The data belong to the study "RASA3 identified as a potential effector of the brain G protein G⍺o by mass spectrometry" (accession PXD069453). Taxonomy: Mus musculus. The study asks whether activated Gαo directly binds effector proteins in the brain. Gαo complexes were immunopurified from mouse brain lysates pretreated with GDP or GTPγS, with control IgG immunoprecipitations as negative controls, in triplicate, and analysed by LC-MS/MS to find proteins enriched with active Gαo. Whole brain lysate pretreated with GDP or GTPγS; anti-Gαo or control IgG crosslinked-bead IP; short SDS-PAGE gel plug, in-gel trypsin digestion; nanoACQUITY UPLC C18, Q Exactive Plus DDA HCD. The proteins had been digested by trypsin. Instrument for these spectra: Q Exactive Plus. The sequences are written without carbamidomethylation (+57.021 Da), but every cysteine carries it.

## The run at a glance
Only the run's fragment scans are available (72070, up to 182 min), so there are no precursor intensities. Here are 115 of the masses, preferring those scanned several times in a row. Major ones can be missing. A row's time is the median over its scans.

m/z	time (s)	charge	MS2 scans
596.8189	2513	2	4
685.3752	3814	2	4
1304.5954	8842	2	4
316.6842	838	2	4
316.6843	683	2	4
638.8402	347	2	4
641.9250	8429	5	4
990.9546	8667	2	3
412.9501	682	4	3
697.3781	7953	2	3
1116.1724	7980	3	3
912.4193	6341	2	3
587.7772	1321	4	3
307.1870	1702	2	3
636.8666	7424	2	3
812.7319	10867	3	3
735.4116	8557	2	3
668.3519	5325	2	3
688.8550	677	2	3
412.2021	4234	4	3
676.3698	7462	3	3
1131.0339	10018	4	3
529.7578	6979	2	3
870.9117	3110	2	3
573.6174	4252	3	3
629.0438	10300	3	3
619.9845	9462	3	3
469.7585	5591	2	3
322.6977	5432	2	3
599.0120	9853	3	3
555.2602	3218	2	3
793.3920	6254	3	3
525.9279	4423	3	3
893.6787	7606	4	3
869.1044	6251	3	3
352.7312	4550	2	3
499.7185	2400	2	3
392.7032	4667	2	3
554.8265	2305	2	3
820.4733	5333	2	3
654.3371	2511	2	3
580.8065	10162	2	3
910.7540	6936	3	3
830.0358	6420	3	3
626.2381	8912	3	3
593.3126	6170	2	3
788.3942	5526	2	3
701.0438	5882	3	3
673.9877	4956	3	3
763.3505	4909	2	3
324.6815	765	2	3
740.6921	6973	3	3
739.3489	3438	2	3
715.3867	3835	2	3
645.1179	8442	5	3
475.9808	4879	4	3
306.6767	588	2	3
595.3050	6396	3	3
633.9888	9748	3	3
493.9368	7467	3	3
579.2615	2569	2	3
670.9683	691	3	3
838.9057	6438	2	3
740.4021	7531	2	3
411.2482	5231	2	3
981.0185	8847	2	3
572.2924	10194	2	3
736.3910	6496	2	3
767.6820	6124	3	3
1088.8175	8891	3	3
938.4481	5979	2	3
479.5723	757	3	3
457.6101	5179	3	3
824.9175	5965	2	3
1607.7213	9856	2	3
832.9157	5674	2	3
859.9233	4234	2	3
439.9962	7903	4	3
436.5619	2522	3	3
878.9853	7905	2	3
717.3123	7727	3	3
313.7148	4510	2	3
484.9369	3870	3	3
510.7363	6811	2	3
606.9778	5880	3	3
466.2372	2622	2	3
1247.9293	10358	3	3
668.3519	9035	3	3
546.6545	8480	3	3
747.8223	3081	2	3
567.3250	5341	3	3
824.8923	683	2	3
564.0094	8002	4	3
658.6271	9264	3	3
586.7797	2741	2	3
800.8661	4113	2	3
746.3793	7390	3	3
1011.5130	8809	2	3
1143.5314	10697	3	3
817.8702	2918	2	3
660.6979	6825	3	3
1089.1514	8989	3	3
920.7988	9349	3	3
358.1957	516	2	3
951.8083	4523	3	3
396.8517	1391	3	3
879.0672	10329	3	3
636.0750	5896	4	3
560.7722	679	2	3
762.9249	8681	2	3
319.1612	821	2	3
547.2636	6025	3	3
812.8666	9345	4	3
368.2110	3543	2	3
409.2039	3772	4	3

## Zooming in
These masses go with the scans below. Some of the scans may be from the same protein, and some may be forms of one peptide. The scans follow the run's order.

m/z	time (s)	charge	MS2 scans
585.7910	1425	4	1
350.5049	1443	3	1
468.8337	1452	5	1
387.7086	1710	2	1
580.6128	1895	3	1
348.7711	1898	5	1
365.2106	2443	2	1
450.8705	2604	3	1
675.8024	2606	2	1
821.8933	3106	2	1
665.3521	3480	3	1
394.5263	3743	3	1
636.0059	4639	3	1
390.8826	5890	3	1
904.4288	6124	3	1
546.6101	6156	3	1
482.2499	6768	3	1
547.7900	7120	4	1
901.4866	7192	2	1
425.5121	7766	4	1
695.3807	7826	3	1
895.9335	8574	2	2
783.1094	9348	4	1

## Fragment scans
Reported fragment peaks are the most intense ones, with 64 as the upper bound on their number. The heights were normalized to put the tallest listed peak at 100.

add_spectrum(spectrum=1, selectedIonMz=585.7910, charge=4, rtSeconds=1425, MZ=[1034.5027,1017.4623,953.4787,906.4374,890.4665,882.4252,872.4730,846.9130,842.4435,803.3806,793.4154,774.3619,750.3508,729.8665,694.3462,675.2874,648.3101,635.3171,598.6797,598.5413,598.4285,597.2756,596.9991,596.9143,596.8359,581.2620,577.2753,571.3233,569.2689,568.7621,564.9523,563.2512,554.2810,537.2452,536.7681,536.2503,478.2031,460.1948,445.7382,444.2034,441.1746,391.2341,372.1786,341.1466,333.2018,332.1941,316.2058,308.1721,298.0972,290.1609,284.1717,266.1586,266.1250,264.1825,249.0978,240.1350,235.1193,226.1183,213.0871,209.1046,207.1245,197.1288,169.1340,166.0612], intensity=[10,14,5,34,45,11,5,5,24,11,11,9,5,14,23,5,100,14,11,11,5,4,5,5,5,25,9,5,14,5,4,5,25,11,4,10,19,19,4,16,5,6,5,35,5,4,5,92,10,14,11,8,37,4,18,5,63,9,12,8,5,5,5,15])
Assignment: VAHPQDPHHSSEKPVIHCHK (confidence 0.99)
From: Actin-binding LIM protein 1 (Ablim1, Q8K4G5)
Fragment annotation: {"int(PV-CO)": 169.1340, "int(PV)": 197.1288, "int(HP-CO)": 207.1245, "int(AH)": 209.1046, "int(DP)": 213.0871, "int(PQ)": 226.1183, "int(HP)": 235.1193, "y2": 284.1717, "b3-H2O": 290.1609, "int(HC)": 298.0972, "b3": 308.1721, "int(PQD)": 341.1466, "int(PHH)": 372.1786, "int(HSSE)": 441.1746, "y3": 444.2034, "y7 2+": 445.7382, "int(HPQD)": 478.2031, "y4-H2O": 563.2512, "y14 3+": 564.9523, "y4": 581.2620, "b11 2+": 597.2756, "b6": 648.3101, "int(PHHSSE)": 675.2874, "y5": 694.3462, "y12 2+": 729.8665, "y6": 793.4154, "b8": 882.4252, "y7": 890.4665}

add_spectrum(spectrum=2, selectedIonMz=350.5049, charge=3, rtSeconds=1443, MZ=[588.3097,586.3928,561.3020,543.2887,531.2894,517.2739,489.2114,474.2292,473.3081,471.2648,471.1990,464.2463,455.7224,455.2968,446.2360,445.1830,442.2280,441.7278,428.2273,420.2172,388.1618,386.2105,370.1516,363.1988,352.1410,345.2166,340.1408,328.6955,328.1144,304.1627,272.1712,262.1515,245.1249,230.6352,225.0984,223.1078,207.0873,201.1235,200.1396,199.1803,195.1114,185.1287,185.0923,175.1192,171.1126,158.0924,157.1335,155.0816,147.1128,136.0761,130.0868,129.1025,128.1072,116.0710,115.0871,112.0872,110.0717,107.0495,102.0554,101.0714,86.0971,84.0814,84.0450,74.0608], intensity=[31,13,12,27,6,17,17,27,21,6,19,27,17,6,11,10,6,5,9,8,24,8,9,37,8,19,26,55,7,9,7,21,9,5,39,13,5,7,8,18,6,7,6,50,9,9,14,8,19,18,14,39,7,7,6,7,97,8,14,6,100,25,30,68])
Assignment: HSYTPTTSR (confidence 0.99)
From: Actin-binding LIM protein 1 (Ablim1, Q8K4G5)
Fragment annotation: {"imm(T)": 74.0608, "imm(H)": 110.0717, "imm(R-NH3)": 112.0872, "imm(Y)": 136.0761, "y1-NH3": 158.0924, "y1": 175.1192, "b2-H2O": 207.0873, "b2": 225.0984, "y2-NH3": 245.1249, "y2": 262.1515, "y3": 363.1988, "b3-H2O": 370.1516, "b3": 388.1618, "y4-H2O": 446.2360, "y4": 464.2463, "b4-H2O": 471.1990, "b4": 489.2114, "y5-H2O": 543.2887, "y5": 561.3020}

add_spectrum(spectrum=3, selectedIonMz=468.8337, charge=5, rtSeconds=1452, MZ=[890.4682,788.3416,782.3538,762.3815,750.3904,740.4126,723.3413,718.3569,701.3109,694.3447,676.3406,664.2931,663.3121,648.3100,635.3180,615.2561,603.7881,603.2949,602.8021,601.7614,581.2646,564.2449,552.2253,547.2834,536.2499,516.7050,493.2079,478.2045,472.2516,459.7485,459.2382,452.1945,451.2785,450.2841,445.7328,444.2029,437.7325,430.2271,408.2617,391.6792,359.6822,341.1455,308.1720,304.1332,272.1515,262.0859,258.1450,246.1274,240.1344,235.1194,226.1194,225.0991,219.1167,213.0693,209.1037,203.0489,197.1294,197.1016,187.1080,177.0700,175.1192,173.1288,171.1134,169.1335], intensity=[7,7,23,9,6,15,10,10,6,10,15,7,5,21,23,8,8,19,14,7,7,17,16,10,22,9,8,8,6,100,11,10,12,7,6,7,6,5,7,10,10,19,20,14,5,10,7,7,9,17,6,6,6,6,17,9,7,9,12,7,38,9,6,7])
The same neutral mass as scan 1, at another charge and at about the same time. Shared peaks include that scan's b3, b6, y3, y4, y5, y7 and y7 2+.
Assignment: VAHPQDPHHSSEKPVIHCHK (confidence 0.90)
From: Actin-binding LIM protein 1 (Ablim1, Q8K4G5)
Fragment annotation: {"b2": 171.1134, "b3": 308.1720, "y3": 444.2029, "y7 2+": 445.7328, "y4": 581.2646, "y15 3+": 603.2949, "b6": 648.3100, "y5": 694.3447, "y7": 890.4682}

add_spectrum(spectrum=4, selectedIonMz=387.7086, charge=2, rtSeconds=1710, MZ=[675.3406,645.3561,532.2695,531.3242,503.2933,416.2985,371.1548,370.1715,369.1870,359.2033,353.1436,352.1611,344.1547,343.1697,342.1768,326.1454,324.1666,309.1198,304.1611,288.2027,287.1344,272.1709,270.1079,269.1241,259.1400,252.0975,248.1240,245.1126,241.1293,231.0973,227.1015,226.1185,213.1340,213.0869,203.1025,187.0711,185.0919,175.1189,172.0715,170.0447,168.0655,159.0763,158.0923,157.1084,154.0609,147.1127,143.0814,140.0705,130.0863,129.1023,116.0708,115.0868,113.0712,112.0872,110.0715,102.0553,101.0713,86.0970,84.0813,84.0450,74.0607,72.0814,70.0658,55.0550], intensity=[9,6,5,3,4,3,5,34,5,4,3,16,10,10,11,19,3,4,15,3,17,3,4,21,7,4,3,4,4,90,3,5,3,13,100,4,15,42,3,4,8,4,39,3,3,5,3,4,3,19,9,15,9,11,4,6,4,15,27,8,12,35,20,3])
Assignment: VGDTNLR (confidence 0.95)
From: MAGUK p55 subfamily member 3 (Mpp3, O88910)
Fragment annotation: {"imm(V)": 72.0814, "imm(T)": 74.0607, "imm(L/I)": 86.0970, "imm(R-NH3)": 112.0872, "a2": 129.1023, "y1-H2O": 157.1084, "y1-NH3": 158.0923, "y1": 175.1189, "y2": 288.2027, "y4": 503.2933, "y6": 675.3406}

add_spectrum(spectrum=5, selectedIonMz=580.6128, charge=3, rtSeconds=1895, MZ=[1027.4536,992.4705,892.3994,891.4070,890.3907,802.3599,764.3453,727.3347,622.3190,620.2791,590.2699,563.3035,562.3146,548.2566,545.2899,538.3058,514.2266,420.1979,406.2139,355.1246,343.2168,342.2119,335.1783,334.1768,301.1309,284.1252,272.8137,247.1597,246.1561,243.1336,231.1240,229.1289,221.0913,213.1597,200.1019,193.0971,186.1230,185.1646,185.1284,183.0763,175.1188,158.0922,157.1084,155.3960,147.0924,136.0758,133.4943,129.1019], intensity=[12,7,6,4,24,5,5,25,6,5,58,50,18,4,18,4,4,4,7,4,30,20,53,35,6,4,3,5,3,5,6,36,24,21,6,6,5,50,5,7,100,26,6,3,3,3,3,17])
Assignment: VLEAGDKHYHPSCAR (confidence 0.99)
From: Actin-binding LIM protein 1 (Ablim1, Q8K4G5)
Fragment annotation: {"imm(Y)": 136.0758, "y1-H2O": 157.1084, "y1-NH3": 158.0922, "y1": 175.1188, "a2": 185.1646, "b2": 213.1597, "y2-NH3": 229.1289, "int(LE)": 243.1336, "y2": 246.1561, "int(HY)": 301.1309, "y8 2+": 514.2266, "y5": 590.2699, "y6": 727.3347, "y13 2+": 764.3453, "y7": 890.3907, "y8": 1027.4536}

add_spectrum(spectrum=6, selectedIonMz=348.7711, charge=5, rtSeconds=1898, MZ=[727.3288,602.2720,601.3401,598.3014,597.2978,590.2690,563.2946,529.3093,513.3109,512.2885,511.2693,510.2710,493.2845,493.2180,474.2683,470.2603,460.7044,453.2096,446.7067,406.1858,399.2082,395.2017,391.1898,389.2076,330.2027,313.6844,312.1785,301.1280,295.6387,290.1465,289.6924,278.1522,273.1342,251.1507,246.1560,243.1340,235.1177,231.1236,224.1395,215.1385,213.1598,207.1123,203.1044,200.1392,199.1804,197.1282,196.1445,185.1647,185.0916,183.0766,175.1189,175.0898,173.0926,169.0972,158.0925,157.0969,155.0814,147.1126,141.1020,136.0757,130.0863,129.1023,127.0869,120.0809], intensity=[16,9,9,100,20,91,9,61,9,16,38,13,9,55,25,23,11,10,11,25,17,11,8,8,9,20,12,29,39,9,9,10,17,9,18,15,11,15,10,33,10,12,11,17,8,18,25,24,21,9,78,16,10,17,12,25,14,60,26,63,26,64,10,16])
Same neutral mass as scan 5, in a different charge state and at about the same time. The peaks in common include scan 5's b2, y1, y2, y5 and y6.
Assignment: VLEAGDKHYHPSCAR (confidence 0.99)
From: Actin-binding LIM protein 1 (Ablim1, Q8K4G5)
Fragment annotation: {"imm(Y)": 136.0757, "y1-NH3": 158.0925, "y1": 175.1189, "a2": 185.1647, "b2": 213.1598, "y2": 246.1560, "y5 2+": 295.6387, "y3": 406.1858, "b5": 470.2603, "y4": 493.2180, "y5": 590.2690, "y6": 727.3288}

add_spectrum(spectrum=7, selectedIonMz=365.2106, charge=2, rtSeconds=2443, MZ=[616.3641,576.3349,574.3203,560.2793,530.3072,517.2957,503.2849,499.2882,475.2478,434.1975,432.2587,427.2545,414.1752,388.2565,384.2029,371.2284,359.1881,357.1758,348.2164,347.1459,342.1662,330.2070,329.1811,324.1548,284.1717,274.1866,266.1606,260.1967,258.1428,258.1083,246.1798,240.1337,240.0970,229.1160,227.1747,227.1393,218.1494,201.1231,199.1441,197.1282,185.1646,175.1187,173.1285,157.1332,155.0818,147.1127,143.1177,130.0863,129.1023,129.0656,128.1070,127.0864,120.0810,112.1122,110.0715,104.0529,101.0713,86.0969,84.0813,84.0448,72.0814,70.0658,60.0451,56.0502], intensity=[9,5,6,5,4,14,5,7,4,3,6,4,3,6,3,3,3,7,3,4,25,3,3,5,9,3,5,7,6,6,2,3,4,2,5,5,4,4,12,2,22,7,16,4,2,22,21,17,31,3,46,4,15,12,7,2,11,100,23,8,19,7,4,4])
Assignment: [Delta:H(2)C(2)]-SLDIGAK (confidence 0.90)
From: Extracellular sulfatase Sulf-1 (Sulf1, Q8K007)
Fragment annotation: {"imm(S)": 60.0451, "imm(K-NH3)": 84.0813, "imm(L/I)": 86.0969, "y1-H2O": 129.1023, "y1-NH3": 130.0863, "y1": 147.1127, "a2": 199.1441, "y2-NH3": 201.1231, "y2": 218.1494, "b2": 227.1393, "y3-NH3": 258.1428, "b3-H2O": 324.1548, "b3": 342.1662, "int(DIGA)": 357.1758, "y4-NH3": 371.2284, "y4": 388.2565, "y5": 503.2849, "y6": 616.3641}

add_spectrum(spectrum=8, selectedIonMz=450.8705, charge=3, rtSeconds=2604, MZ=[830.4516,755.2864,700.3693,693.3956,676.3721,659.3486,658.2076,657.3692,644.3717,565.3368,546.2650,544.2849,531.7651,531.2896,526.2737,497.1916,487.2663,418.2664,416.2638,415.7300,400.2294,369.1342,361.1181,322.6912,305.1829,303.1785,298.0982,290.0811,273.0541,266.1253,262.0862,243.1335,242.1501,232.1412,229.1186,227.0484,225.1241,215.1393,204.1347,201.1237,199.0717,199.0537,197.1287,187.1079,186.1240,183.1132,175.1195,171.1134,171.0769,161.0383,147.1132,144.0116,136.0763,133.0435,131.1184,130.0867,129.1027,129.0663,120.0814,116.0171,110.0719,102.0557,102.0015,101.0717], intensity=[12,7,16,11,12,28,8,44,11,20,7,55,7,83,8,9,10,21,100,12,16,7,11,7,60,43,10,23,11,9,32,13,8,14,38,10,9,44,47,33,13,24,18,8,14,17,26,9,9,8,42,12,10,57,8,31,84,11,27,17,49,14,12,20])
Assignment: CEACHQFITGK (confidence 0.99)
From: Actin-binding LIM protein 1 (Ablim1, Q8K4G5)
Fragment annotation: {"imm(Q)": 101.0717, "imm(E)": 102.0557, "imm(H)": 110.0719, "imm(F)": 120.0814, "y1-H2O": 129.1027, "y1-NH3": 130.0867, "a1": 133.0435, "y1": 147.1132, "y2-H2O": 186.1240, "y2-NH3": 187.1079, "y4-NH3 2+": 201.1237, "y2": 204.1347, "a2": 262.0862, "b2": 290.0811, "y3": 305.1829, "b3": 361.1181, "int(ACH)": 369.1342, "y7 2+": 415.7300, "y4": 418.2664, "int(ACHQ)": 497.1916, "y5": 565.3368, "b5": 658.2076, "y6-NH3": 676.3721, "y6": 693.3956, "y7": 830.4516}

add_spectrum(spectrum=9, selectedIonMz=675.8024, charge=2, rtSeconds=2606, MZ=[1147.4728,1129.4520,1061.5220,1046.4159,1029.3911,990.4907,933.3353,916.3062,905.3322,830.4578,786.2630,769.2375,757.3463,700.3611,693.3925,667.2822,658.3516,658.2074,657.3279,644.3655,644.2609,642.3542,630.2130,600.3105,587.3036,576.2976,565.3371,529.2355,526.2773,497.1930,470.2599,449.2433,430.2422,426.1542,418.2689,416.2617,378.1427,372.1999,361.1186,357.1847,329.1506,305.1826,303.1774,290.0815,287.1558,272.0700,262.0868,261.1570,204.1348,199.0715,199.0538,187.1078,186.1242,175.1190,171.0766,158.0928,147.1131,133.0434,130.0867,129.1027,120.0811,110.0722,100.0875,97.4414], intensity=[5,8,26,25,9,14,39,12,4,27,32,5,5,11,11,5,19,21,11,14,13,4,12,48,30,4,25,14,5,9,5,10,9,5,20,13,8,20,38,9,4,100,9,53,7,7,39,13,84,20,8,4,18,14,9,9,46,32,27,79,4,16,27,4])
Same neutral mass as scan 8, at another charge and at about the same time. Recurring here: scan 8's b5, y1, y2, y3, y4, y5, y6 and y7.
Assignment: CEACHQFITGK (confidence 0.99)
From: Actin-binding LIM protein 1 (Ablim1, Q8K4G5)
Fragment annotation: {"imm(H)": 110.0722, "imm(F)": 120.0811, "y1-H2O": 129.1027, "y1-NH3": 130.0867, "a1": 133.0434, "y1": 147.1131, "y2-H2O": 186.1242, "y2-NH3": 187.1078, "y2": 204.1348, "a2": 262.0868, "b2-H2O": 272.0700, "b2": 290.0815, "y3": 305.1826, "b3": 361.1186, "y4": 418.2689, "int(CHQ)": 426.1542, "int(ACHQ)": 497.1930, "int(HQFI)": 526.2773, "y5": 565.3371, "a5": 630.2130, "b5": 658.2074, "prec-NH3 2+": 667.2822, "y6": 693.3925, "b6-NH3": 769.2375, "b6": 786.2630, "y7": 830.4578, "b7-NH3": 916.3062, "b7": 933.3353, "y8": 990.4907, "b8-NH3": 1029.3911, "b8": 1046.4159, "y9": 1061.5220, "b9-H2O": 1129.4520, "b9": 1147.4728}

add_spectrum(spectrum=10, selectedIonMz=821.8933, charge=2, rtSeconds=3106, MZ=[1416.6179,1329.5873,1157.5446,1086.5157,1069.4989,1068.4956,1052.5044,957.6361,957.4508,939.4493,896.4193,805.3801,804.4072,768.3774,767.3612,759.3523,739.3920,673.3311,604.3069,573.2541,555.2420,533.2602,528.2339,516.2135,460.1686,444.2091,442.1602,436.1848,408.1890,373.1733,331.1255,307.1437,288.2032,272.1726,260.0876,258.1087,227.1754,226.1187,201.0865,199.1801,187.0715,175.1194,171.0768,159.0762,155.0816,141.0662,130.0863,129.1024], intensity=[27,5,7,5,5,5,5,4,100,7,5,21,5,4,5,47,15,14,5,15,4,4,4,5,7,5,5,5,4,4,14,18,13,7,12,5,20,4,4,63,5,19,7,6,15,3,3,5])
Assignment: LISGDAEPTPEQEEK (confidence 0.99)
From: E3 ubiquitin-protein ligase MYCBP2 (Mycbp2, Q7TPH6)
Fragment annotation: {"y1-H2O": 129.1024, "y1-NH3": 130.0863, "int(DA-CO)": 159.0762, "int(DA)": 187.0715, "a2": 199.1801, "int(AE)": 201.0865, "b2": 227.1754, "int(EQ)": 258.1087, "int(SGD)": 260.0876, "int(SGDA)": 331.1255, "int(ISGD)": 373.1733, "y4": 533.2602, "y6": 759.3523, "y8-H2O": 939.4493, "y8": 957.4508, "y9-H2O": 1068.4956, "y9-H2O isotope": 1069.4989, "y9": 1086.5157, "y10": 1157.5446, "y12": 1329.5873, "y13": 1416.6179}

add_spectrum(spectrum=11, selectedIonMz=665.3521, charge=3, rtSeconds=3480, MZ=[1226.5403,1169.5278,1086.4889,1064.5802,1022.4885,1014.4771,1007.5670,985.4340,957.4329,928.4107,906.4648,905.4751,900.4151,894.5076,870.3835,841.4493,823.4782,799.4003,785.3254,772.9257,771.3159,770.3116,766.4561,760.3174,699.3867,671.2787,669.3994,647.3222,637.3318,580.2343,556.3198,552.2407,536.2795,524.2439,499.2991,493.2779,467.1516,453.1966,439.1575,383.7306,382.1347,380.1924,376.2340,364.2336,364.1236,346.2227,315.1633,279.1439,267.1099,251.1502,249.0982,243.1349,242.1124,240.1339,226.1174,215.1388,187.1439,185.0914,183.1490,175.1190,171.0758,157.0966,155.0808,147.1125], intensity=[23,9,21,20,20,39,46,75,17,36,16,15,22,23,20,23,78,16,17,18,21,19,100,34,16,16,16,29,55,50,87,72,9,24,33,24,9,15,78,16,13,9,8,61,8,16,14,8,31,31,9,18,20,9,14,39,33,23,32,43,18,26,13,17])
Assignment: SPQHFHRPELLSPGVHR (confidence 0.90)
From: Actin-binding LIM protein 1 (Ablim1, Q8K4G5)
Fragment annotation: {"a2": 157.0966, "y1": 175.1190, "b2": 185.0914, "y12 2+": 699.3867, "y13 2+": 772.9257, "y14 2+": 841.4493, "y15 2+": 905.4751, "y9": 1007.5670}

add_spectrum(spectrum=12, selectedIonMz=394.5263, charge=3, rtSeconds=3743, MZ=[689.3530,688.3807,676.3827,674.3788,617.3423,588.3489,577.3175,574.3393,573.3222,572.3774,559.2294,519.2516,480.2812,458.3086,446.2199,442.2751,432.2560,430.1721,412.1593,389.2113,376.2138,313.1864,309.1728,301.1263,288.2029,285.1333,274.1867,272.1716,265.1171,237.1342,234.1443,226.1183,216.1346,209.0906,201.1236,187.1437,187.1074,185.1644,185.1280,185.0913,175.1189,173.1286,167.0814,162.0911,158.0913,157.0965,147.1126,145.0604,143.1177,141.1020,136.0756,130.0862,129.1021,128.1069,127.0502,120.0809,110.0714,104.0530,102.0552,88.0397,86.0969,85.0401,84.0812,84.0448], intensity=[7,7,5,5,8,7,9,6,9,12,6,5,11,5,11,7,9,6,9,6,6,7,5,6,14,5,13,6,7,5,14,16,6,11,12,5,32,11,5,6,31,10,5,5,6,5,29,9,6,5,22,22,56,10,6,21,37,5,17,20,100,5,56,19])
Assignment: DGVEYHFVSK as its M+1 isotope (confidence 0.75)
From: MAGUK p55 subfamily member 3 (Mpp3, O88910), if the peptide is right
Fragment annotation: {"imm(E-H2O)": 84.0448, "imm(K-NH3)": 84.0812, "a1": 88.0397, "imm(E)": 102.0552, "imm(H)": 110.0714, "imm(F)": 120.0809, "y1-H2O": 129.1021, "y1-NH3": 130.0862, "imm(Y)": 136.0756, "a2": 145.0604, "y1": 147.1126, "y2-H2O": 216.1346, "y2": 234.1443, "y5 2+": 309.1728, "int(EYH-H2O)": 412.1593, "int(EYH)": 430.1721, "y7-H2O 2+": 446.2199, "y4": 480.2812, "y5": 617.3423}

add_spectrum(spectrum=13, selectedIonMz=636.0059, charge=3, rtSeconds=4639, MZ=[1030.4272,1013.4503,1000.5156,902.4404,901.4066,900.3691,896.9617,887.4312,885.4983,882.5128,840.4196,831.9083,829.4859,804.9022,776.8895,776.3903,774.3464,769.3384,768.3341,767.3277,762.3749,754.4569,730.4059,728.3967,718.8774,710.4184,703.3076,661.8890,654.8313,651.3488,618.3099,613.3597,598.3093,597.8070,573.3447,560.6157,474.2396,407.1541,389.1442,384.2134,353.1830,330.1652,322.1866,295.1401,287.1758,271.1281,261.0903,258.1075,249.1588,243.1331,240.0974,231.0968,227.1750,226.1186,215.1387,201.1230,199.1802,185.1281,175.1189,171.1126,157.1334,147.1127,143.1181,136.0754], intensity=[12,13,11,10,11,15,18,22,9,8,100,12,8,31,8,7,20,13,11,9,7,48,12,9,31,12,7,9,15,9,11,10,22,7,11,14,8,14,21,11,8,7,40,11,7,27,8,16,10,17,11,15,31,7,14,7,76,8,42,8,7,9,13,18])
Assignment: ILAGDKNYITEDELRR (confidence 0.99)
From: Alpha-actinin-1 (Actn1, Q7TPR4)
Fragment annotation: {"imm(Y)": 136.0754, "y1": 175.1189, "a2": 199.1802, "b2": 227.1750, "y4 2+": 287.1758, "y14 3+": 560.6157, "y4": 573.3447, "y9 2+": 597.8070, "y15 3+": 598.3093, "y10 2+": 654.8313, "y11 2+": 718.8774, "y12 2+": 776.3903, "y12 2+ isotope": 776.8895, "y13 2+": 804.9022, "y14-NH3 2+": 831.9083, "y14 2+": 840.4196, "y15 2+": 896.9617}

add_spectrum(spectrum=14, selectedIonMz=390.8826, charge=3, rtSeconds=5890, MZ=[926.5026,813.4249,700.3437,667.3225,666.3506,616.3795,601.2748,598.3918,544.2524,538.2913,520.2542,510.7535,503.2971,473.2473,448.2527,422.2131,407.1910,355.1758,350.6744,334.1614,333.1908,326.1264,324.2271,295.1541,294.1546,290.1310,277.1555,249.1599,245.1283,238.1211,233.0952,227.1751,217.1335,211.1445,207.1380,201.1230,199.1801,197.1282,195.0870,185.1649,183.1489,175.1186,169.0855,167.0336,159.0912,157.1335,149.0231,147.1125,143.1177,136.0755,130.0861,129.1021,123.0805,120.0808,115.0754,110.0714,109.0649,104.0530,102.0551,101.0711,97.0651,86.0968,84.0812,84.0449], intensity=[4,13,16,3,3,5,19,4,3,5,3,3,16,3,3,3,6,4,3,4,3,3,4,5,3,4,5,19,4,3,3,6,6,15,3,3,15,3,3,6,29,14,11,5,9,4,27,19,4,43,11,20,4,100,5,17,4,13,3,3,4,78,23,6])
Assignment: FPLLVGHMEK (confidence 0.99)
From: E3 ubiquitin-protein ligase MYCBP2 (Mycbp2, Q7TPH6)
Fragment annotation: {"imm(E-H2O)": 84.0449, "imm(K-NH3)": 84.0812, "imm(L/I)": 86.0968, "imm(E)": 102.0551, "imm(M)": 104.0530, "imm(H)": 110.0714, "imm(F)": 120.0808, "y1-H2O": 129.1021, "y1-NH3": 130.0861, "y1": 147.1125, "int(PL-CO)": 183.1489, "int(GH)": 195.0870, "int(LL-CO)": 199.1801, "int(PL)": 211.1445, "a2": 217.1335, "int(LL)": 227.1751, "b2": 245.1283, "int(VGH)": 294.1546, "int(PLL)": 324.2271, "int(GHM)": 326.1264, "y6 2+": 350.6744, "y3": 407.1910, "y4": 544.2524, "y5": 601.2748, "y6": 700.3437, "y7": 813.4249, "y8": 926.5026}

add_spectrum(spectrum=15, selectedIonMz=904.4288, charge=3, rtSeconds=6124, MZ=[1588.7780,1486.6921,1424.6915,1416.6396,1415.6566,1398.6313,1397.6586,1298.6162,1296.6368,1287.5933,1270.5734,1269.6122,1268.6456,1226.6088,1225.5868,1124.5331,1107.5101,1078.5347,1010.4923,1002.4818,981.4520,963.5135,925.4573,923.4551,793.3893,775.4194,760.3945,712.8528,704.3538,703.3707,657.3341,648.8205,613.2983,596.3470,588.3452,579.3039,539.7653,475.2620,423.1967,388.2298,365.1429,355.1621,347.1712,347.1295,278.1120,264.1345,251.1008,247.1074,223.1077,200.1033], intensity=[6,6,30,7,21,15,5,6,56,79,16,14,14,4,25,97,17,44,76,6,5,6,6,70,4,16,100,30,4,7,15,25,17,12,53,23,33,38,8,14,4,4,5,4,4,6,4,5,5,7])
Assignment: N[Deamidated]GLHRPVSTDFAQYNSYGDISGGVR (confidence 0.80) / NGLHR[Deamidated]PVSTDFAQYNSYGDISGGVR (confidence 0.10)
From: Actin-binding LIM protein 1 (Ablim1, Q8K4G5)
Fragment annotation, assuming the first: {"int(AQ)": 200.1033, "int(SY-CO)": 223.1077, "int(SY)": 251.1008, "int(YN)": 278.1120, "int(FAQ)": 347.1712, "int(YNS)": 365.1429, "y4": 388.2298, "b4": 423.1967, "y5": 475.2620, "b10 2+": 539.7653, "b5": 579.3039, "y6": 588.3452, "b11 2+": 613.2983, "b12 2+": 648.8205, "y7": 703.3707, "b13 2+": 712.8528, "y8": 760.3945, "b7": 775.4194, "y9": 923.4551, "b9": 963.5135, "y10": 1010.4923, "b10": 1078.5347, "y11-NH3": 1107.5101, "y11": 1124.5331, "b11": 1225.5868, "a12": 1268.6456, "y12-NH3": 1270.5734, "y12": 1287.5933, "b12": 1296.6368, "y24 2+": 1298.6162, "y13-H2O": 1397.6586, "y13-NH3": 1398.6313, "y13": 1415.6566, "b13": 1424.6915, "y14": 1486.6921}

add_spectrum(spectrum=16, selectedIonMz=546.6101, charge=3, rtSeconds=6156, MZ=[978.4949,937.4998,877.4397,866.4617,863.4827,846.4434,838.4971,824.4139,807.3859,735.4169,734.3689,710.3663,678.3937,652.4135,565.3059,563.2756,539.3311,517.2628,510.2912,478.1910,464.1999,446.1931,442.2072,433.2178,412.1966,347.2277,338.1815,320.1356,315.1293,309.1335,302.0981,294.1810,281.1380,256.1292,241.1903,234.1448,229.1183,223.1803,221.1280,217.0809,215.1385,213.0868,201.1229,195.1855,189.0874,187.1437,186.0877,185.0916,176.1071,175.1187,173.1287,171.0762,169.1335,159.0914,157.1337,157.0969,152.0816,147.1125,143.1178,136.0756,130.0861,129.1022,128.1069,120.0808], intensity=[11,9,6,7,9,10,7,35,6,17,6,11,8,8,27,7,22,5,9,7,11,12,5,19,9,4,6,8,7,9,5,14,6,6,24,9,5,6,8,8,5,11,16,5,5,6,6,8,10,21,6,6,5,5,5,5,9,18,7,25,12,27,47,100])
Assignment: [Acetyl]-HFHVPDQGINIYR (confidence 0.85)
From: Actin-binding LIM protein 1 (Ablim1, Q8K4G5)
Fragment annotation: {"imm(F)": 120.0808, "imm(Y)": 136.0756, "a1": 152.0816, "y1": 175.1187, "b2-H2O": 309.1335, "y2": 338.1815, "b3-H2O": 446.1931, "b3": 464.1999, "b4": 563.2756, "y4": 565.3059, "y5": 678.3937, "y6": 735.4169, "y7-NH3": 846.4434, "y7": 863.4827, "y8": 978.4949}

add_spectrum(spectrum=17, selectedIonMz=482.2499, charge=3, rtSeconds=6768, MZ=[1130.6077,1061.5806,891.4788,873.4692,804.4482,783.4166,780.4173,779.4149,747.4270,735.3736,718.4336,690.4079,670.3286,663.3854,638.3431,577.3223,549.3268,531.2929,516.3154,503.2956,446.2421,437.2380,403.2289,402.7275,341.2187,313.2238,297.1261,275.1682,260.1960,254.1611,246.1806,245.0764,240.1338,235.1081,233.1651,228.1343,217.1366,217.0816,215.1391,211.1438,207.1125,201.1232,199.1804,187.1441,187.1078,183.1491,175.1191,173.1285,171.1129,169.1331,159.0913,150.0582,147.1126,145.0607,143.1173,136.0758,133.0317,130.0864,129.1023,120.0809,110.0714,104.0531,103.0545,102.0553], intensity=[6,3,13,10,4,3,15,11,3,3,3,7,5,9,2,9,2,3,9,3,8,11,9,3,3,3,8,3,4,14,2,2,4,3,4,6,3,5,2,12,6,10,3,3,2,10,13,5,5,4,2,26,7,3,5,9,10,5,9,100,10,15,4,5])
Assignment: RPHSVIGGSLGSFM (confidence 0.99)
From: Cyclin-dependent kinase 17 (Cdk17, Q8K0D0)
Fragment annotation: {"imm(M)": 104.0531, "imm(H)": 110.0714, "imm(F)": 120.0809, "int(IG-CO)": 143.1173, "int(GS)": 145.0607, "y1": 150.0582, "int(IG)": 171.1129, "int(SL-CO)": 173.1285, "b3-H2O 2+": 187.1078, "int(SL)": 201.1232, "int(SF-CO)": 207.1125, "int(IGG)": 228.1343, "int(SF)": 235.1081, "b2": 254.1611, "y2": 297.1261, "b8 2+": 402.7275, "b9-H2O 2+": 437.2380, "b9 2+": 446.2421, "b11 2+": 531.2929, "a5": 549.3268, "b5": 577.3223, "b6": 690.4079, "b7": 747.4270, "b8": 804.4482, "b9-H2O": 873.4692, "b9": 891.4788, "b11": 1061.5806, "b12-H2O": 1130.6077}

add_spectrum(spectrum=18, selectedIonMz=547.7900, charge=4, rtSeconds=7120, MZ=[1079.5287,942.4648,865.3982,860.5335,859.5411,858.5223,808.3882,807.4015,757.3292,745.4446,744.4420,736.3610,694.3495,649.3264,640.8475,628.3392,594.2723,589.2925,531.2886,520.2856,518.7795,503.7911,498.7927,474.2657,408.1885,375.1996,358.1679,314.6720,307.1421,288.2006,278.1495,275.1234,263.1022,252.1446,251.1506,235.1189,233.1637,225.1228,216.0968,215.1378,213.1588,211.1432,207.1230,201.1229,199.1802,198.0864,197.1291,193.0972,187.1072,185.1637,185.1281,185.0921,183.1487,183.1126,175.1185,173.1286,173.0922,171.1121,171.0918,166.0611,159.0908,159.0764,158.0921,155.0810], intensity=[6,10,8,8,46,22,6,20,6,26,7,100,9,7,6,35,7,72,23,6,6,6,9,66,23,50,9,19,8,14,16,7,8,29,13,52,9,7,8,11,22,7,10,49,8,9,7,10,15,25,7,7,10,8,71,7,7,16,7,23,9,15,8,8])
Assignment: LRKDDPLTNLNTAFDVAER (confidence 0.90)
From: Alpha-actinin-1 (Actn1, Q7TPR4)
Fragment annotation: {"y1-NH3": 158.0921, "y1": 175.1185, "b5 2+": 314.6720, "y3-NH3": 358.1679, "y3": 375.1996, "y4": 474.2657, "y5": 589.2925, "b5": 628.3392, "b11 2+": 640.8475, "y6": 736.3610, "y7": 807.4015}

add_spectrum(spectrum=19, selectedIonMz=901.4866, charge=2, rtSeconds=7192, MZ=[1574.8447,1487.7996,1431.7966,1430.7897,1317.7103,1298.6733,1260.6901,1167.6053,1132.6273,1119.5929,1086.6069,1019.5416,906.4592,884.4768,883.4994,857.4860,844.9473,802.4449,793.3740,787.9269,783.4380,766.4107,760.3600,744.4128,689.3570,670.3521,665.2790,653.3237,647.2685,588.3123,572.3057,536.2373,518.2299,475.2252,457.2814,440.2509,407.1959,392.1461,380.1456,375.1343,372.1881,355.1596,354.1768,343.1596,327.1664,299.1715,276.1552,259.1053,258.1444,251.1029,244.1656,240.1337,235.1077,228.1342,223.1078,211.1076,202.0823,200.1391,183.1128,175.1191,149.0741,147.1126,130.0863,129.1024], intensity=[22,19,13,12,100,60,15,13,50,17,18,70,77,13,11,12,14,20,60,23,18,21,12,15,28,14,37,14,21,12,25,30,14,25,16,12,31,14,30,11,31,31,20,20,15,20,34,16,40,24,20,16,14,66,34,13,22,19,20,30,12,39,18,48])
Assignment: LNSGLGQLILKEEMEK (confidence 0.99)
From: Actin-binding LIM protein 1 (Ablim1, Q8K4G5)
Fragment annotation: {"y1-H2O": 129.1024, "y1-NH3": 130.0863, "y1": 147.1126, "a2": 200.1391, "int(NS)": 202.0823, "b2-NH3": 211.1076, "b2": 228.1342, "y2-H2O": 258.1444, "int(NSG)": 259.1053, "y2": 276.1552, "int(LGQ)": 299.1715, "b4-H2O": 354.1768, "b4-NH3": 355.1596, "b4": 372.1881, "y3": 407.1959, "y4-H2O": 518.2299, "y4": 536.2373, "y5-H2O": 647.2685, "b7-NH3": 653.3237, "y5": 665.2790, "b7": 670.3521, "y13 2+": 744.4128, "b8-NH3": 766.4107, "b8": 783.4380, "y14 2+": 787.9269, "y6": 793.3740, "y15 2+": 844.9473, "y7": 906.4592, "y8": 1019.5416, "y9": 1132.6273, "y10": 1260.6901, "y11": 1317.7103, "y12": 1430.7897, "y12 isotope": 1431.7966, "y13": 1487.7996, "y14": 1574.8447}

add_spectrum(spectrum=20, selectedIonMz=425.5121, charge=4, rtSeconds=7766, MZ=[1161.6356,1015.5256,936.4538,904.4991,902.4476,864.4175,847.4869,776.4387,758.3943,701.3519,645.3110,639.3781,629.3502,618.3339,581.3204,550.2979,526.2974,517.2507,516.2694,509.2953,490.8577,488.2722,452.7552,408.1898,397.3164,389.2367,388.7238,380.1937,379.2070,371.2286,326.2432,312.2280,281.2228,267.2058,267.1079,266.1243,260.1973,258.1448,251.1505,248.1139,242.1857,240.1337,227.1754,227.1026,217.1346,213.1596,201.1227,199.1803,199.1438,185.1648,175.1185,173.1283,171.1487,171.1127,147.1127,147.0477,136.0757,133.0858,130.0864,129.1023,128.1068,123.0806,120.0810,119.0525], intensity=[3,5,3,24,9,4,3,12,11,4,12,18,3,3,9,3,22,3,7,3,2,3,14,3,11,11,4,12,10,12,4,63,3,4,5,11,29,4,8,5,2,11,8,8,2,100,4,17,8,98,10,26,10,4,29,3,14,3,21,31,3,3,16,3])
Assignment: LVVLIGSLGAHLHELK (confidence 0.99)
From: MAGUK p55 subfamily member 3 (Mpp3, O88910)
Fragment annotation: {"y1-H2O": 129.1023, "y1-NH3": 130.0864, "y1": 147.1127, "int(IG)": 171.1127, "int(VV-CO)": 171.1487, "int(SL-CO)": 173.1283, "a2": 185.1648, "int(VV)": 199.1438, "int(LI-CO)": 199.1803, "int(SL)": 201.1227, "b2": 213.1596, "int(LI)": 227.1754, "int(IGS-H2O)": 240.1337, "y2-H2O": 242.1857, "int(HL)": 251.1505, "int(IGS)": 258.1448, "y2": 260.1973, "int(GAH)": 266.1243, "int(HE)": 267.1079, "b3": 312.2280, "int(VLI)": 326.2432, "y3-H2O": 371.2286, "int(LGAH)": 379.2070, "int(LHE)": 380.1937, "y6 2+": 388.7238, "y3": 389.2367, "y8 2+": 452.7552, "y9 2+": 509.2953, "int(HLHE)": 517.2507, "y4": 526.2974, "y11 2+": 581.3204, "y12-NH3 2+": 629.3502, "y5": 639.3781, "y6": 776.4387, "y8": 904.4991, "y11": 1161.6356}

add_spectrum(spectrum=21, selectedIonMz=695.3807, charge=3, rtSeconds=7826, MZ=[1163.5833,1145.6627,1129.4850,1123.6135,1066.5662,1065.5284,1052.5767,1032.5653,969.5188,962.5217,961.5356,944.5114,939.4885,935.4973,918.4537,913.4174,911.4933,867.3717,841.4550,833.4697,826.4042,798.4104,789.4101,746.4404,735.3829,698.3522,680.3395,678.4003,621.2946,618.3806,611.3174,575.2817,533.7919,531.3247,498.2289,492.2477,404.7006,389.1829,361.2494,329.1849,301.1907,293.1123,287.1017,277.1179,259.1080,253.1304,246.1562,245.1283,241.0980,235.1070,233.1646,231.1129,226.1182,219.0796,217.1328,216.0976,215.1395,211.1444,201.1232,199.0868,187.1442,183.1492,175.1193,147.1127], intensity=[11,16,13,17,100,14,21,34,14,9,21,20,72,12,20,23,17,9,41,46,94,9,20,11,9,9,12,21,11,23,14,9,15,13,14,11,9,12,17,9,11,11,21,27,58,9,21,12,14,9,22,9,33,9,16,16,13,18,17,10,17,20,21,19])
Assignment: RPDEISQILAQSQGSITLK (confidence 0.99)
From: MAGUK p55 subfamily member 3 (Mpp3, O88910)
Fragment annotation: {"y1": 147.1127, "int(ISQ)": 329.1849, "y3": 361.2494, "b7-H2O 2+": 404.7006, "b4": 498.2289, "b5": 611.3174, "y6": 618.3806, "b6-H2O": 680.3395, "b6": 698.3522, "y7": 746.4404, "a7": 798.4104, "b7": 826.4042, "y8": 833.4697, "a8": 911.4933, "b8": 939.4885, "y9-NH3": 944.5114, "y9": 961.5356, "b18 2+": 969.5188, "y10": 1032.5653, "b9": 1052.5767, "b10": 1123.6135, "y11": 1145.6627}

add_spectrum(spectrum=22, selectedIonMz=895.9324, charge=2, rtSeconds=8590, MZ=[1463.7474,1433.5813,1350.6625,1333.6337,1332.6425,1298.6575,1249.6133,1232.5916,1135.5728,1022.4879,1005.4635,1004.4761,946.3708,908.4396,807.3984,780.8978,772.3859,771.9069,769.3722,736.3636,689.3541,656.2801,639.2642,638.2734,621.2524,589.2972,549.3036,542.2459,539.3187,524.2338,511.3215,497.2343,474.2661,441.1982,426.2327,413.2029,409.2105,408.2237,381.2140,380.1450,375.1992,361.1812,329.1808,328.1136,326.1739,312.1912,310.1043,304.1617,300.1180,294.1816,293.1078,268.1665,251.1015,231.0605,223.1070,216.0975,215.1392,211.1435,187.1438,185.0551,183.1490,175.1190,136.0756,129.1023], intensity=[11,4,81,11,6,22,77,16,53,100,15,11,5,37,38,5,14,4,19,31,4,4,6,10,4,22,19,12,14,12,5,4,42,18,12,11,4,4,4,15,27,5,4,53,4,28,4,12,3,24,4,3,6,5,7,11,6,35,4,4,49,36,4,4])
Compared with scan 18, the neutral mass is about 397.28 Da lighter. Shared peaks include that scan's y1, y3, y4, y5, y6 and y7. Moved by the same mass: scan 18's b5 to 231.0605 (b2 here).
Assignment: DDPLTNLNTAFDVAER (confidence 0.99)
From: Alpha-actinin-1 (Actn1, Q7TPR4)
Fragment annotation: {"y1": 175.1190, "int(PL-CO)": 183.1490, "int(LT-CO)": 187.1438, "int(PL)": 211.1435, "int(LT)": 215.1392, "int(TN)": 216.0975, "b2": 231.0605, "int(PLT-H2O)": 294.1816, "a3": 300.1180, "y2": 304.1617, "b3-H2O": 310.1043, "int(PLT)": 312.1912, "b3": 328.1136, "int(LTN)": 329.1808, "y3": 375.1992, "a4": 413.2029, "int(PLTN)": 426.2327, "b4": 441.1982, "y4": 474.2661, "b5-H2O": 524.2338, "int(PLTNL)": 539.3187, "b5": 542.2459, "y5": 589.2972, "b6-H2O": 638.2734, "b6-NH3": 639.2642, "y6": 736.3636, "b7": 769.3722, "y14-H2O 2+": 771.9069, "y14-NH3 2+": 772.3859, "y14 2+": 780.8978, "y7": 807.3984, "y8": 908.4396, "y9-H2O": 1004.4761, "y9-NH3": 1005.4635, "y9": 1022.4879, "y10": 1135.5728, "y11-NH3": 1232.5916, "y11": 1249.6133, "y12-H2O": 1332.6425, "y12-NH3": 1333.6337, "y12": 1350.6625, "y13": 1463.7474}

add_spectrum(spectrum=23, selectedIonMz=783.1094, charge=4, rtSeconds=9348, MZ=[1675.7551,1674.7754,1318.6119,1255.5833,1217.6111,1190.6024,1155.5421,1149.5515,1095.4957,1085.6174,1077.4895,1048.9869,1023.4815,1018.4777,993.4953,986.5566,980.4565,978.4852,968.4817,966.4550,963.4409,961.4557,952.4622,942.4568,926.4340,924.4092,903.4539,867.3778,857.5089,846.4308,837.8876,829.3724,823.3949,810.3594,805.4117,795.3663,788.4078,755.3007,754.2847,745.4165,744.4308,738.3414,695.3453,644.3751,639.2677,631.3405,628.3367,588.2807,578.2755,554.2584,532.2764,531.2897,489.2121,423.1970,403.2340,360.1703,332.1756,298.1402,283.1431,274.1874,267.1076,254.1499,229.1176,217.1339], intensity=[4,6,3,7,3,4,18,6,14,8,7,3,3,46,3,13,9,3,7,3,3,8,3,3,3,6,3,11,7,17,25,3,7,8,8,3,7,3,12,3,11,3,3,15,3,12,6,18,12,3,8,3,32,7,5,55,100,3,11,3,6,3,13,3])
Assignment: unknown

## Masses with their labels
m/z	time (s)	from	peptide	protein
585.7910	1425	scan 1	VAHPQDPHHSSEKPVIHCHK	Ablim1
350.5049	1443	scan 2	HSYTPTTSR	Ablim1
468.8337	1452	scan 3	VAHPQDPHHSSEKPVIHCHK	Ablim1
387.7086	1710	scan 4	VGDTNLR	Mpp3
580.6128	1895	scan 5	VLEAGDKHYHPSCAR	Ablim1
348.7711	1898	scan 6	VLEAGDKHYHPSCAR	Ablim1
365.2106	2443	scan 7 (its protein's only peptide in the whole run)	[Delta:H(2)C(2)]-SLDIGAK	Sulf1 (rests on one peptide)
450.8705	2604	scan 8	CEACHQFITGK	Ablim1
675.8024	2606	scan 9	CEACHQFITGK	Ablim1
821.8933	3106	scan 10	LISGDAEPTPEQEEK	Mycbp2
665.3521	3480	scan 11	SPQHFHRPELLSPGVHR	Ablim1
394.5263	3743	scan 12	DGVEYHFVSK as its M+1 isotope (uncertain)	Mpp3, if the peptide is right
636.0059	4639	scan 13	ILAGDKNYITEDELRR	Actn1
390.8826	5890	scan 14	FPLLVGHMEK	Mycbp2
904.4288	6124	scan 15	N[Deamidated]GLHRPVSTDFAQYNSYGDISGGVR (site uncertain)	Ablim1
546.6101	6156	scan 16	[Acetyl]-HFHVPDQGINIYR	Ablim1
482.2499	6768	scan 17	RPHSVIGGSLGSFM	Cdk17
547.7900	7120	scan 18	LRKDDPLTNLNTAFDVAER	Actn1
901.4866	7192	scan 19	LNSGLGQLILKEEMEK	Ablim1
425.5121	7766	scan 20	LVVLIGSLGAHLHELK	Mpp3
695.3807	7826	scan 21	RPDEISQILAQSQGSITLK	Mpp3
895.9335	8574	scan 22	DDPLTNLNTAFDVAER	Actn1
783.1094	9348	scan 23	no label	-

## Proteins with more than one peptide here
- Scans 1, 2, 3, 5, 6, 8, 9, 11, 15, 16 and 19: 8 peptides of Actin-binding LIM protein 1 (Ablim1, Q8K4G5). These scans cover residues 82-101, 285-310, 508-533, 595-607, 694-709 and 745-769 of its 861 residues.
- Scans 4, 20 and 21: 3 peptides of MAGUK p55 subfamily member 3 (Mpp3, O88910). These scans cover residues 195-213, 276-282 and 387-402 of its 568 residues. Scan 12 may belong here too.
- Scans 10 and 14: 2 peptides of E3 ubiquitin-protein ligase MYCBP2 (Mycbp2, Q7TPH6). These scans cover residues 1632-1641 and 3984-3998 of its 4749 residues.
- Scans 13, 18 and 22: 3 peptides of Alpha-actinin-1 (Actn1, Q7TPR4). These scans cover residues 196-214 and 835-850 of its 892 residues.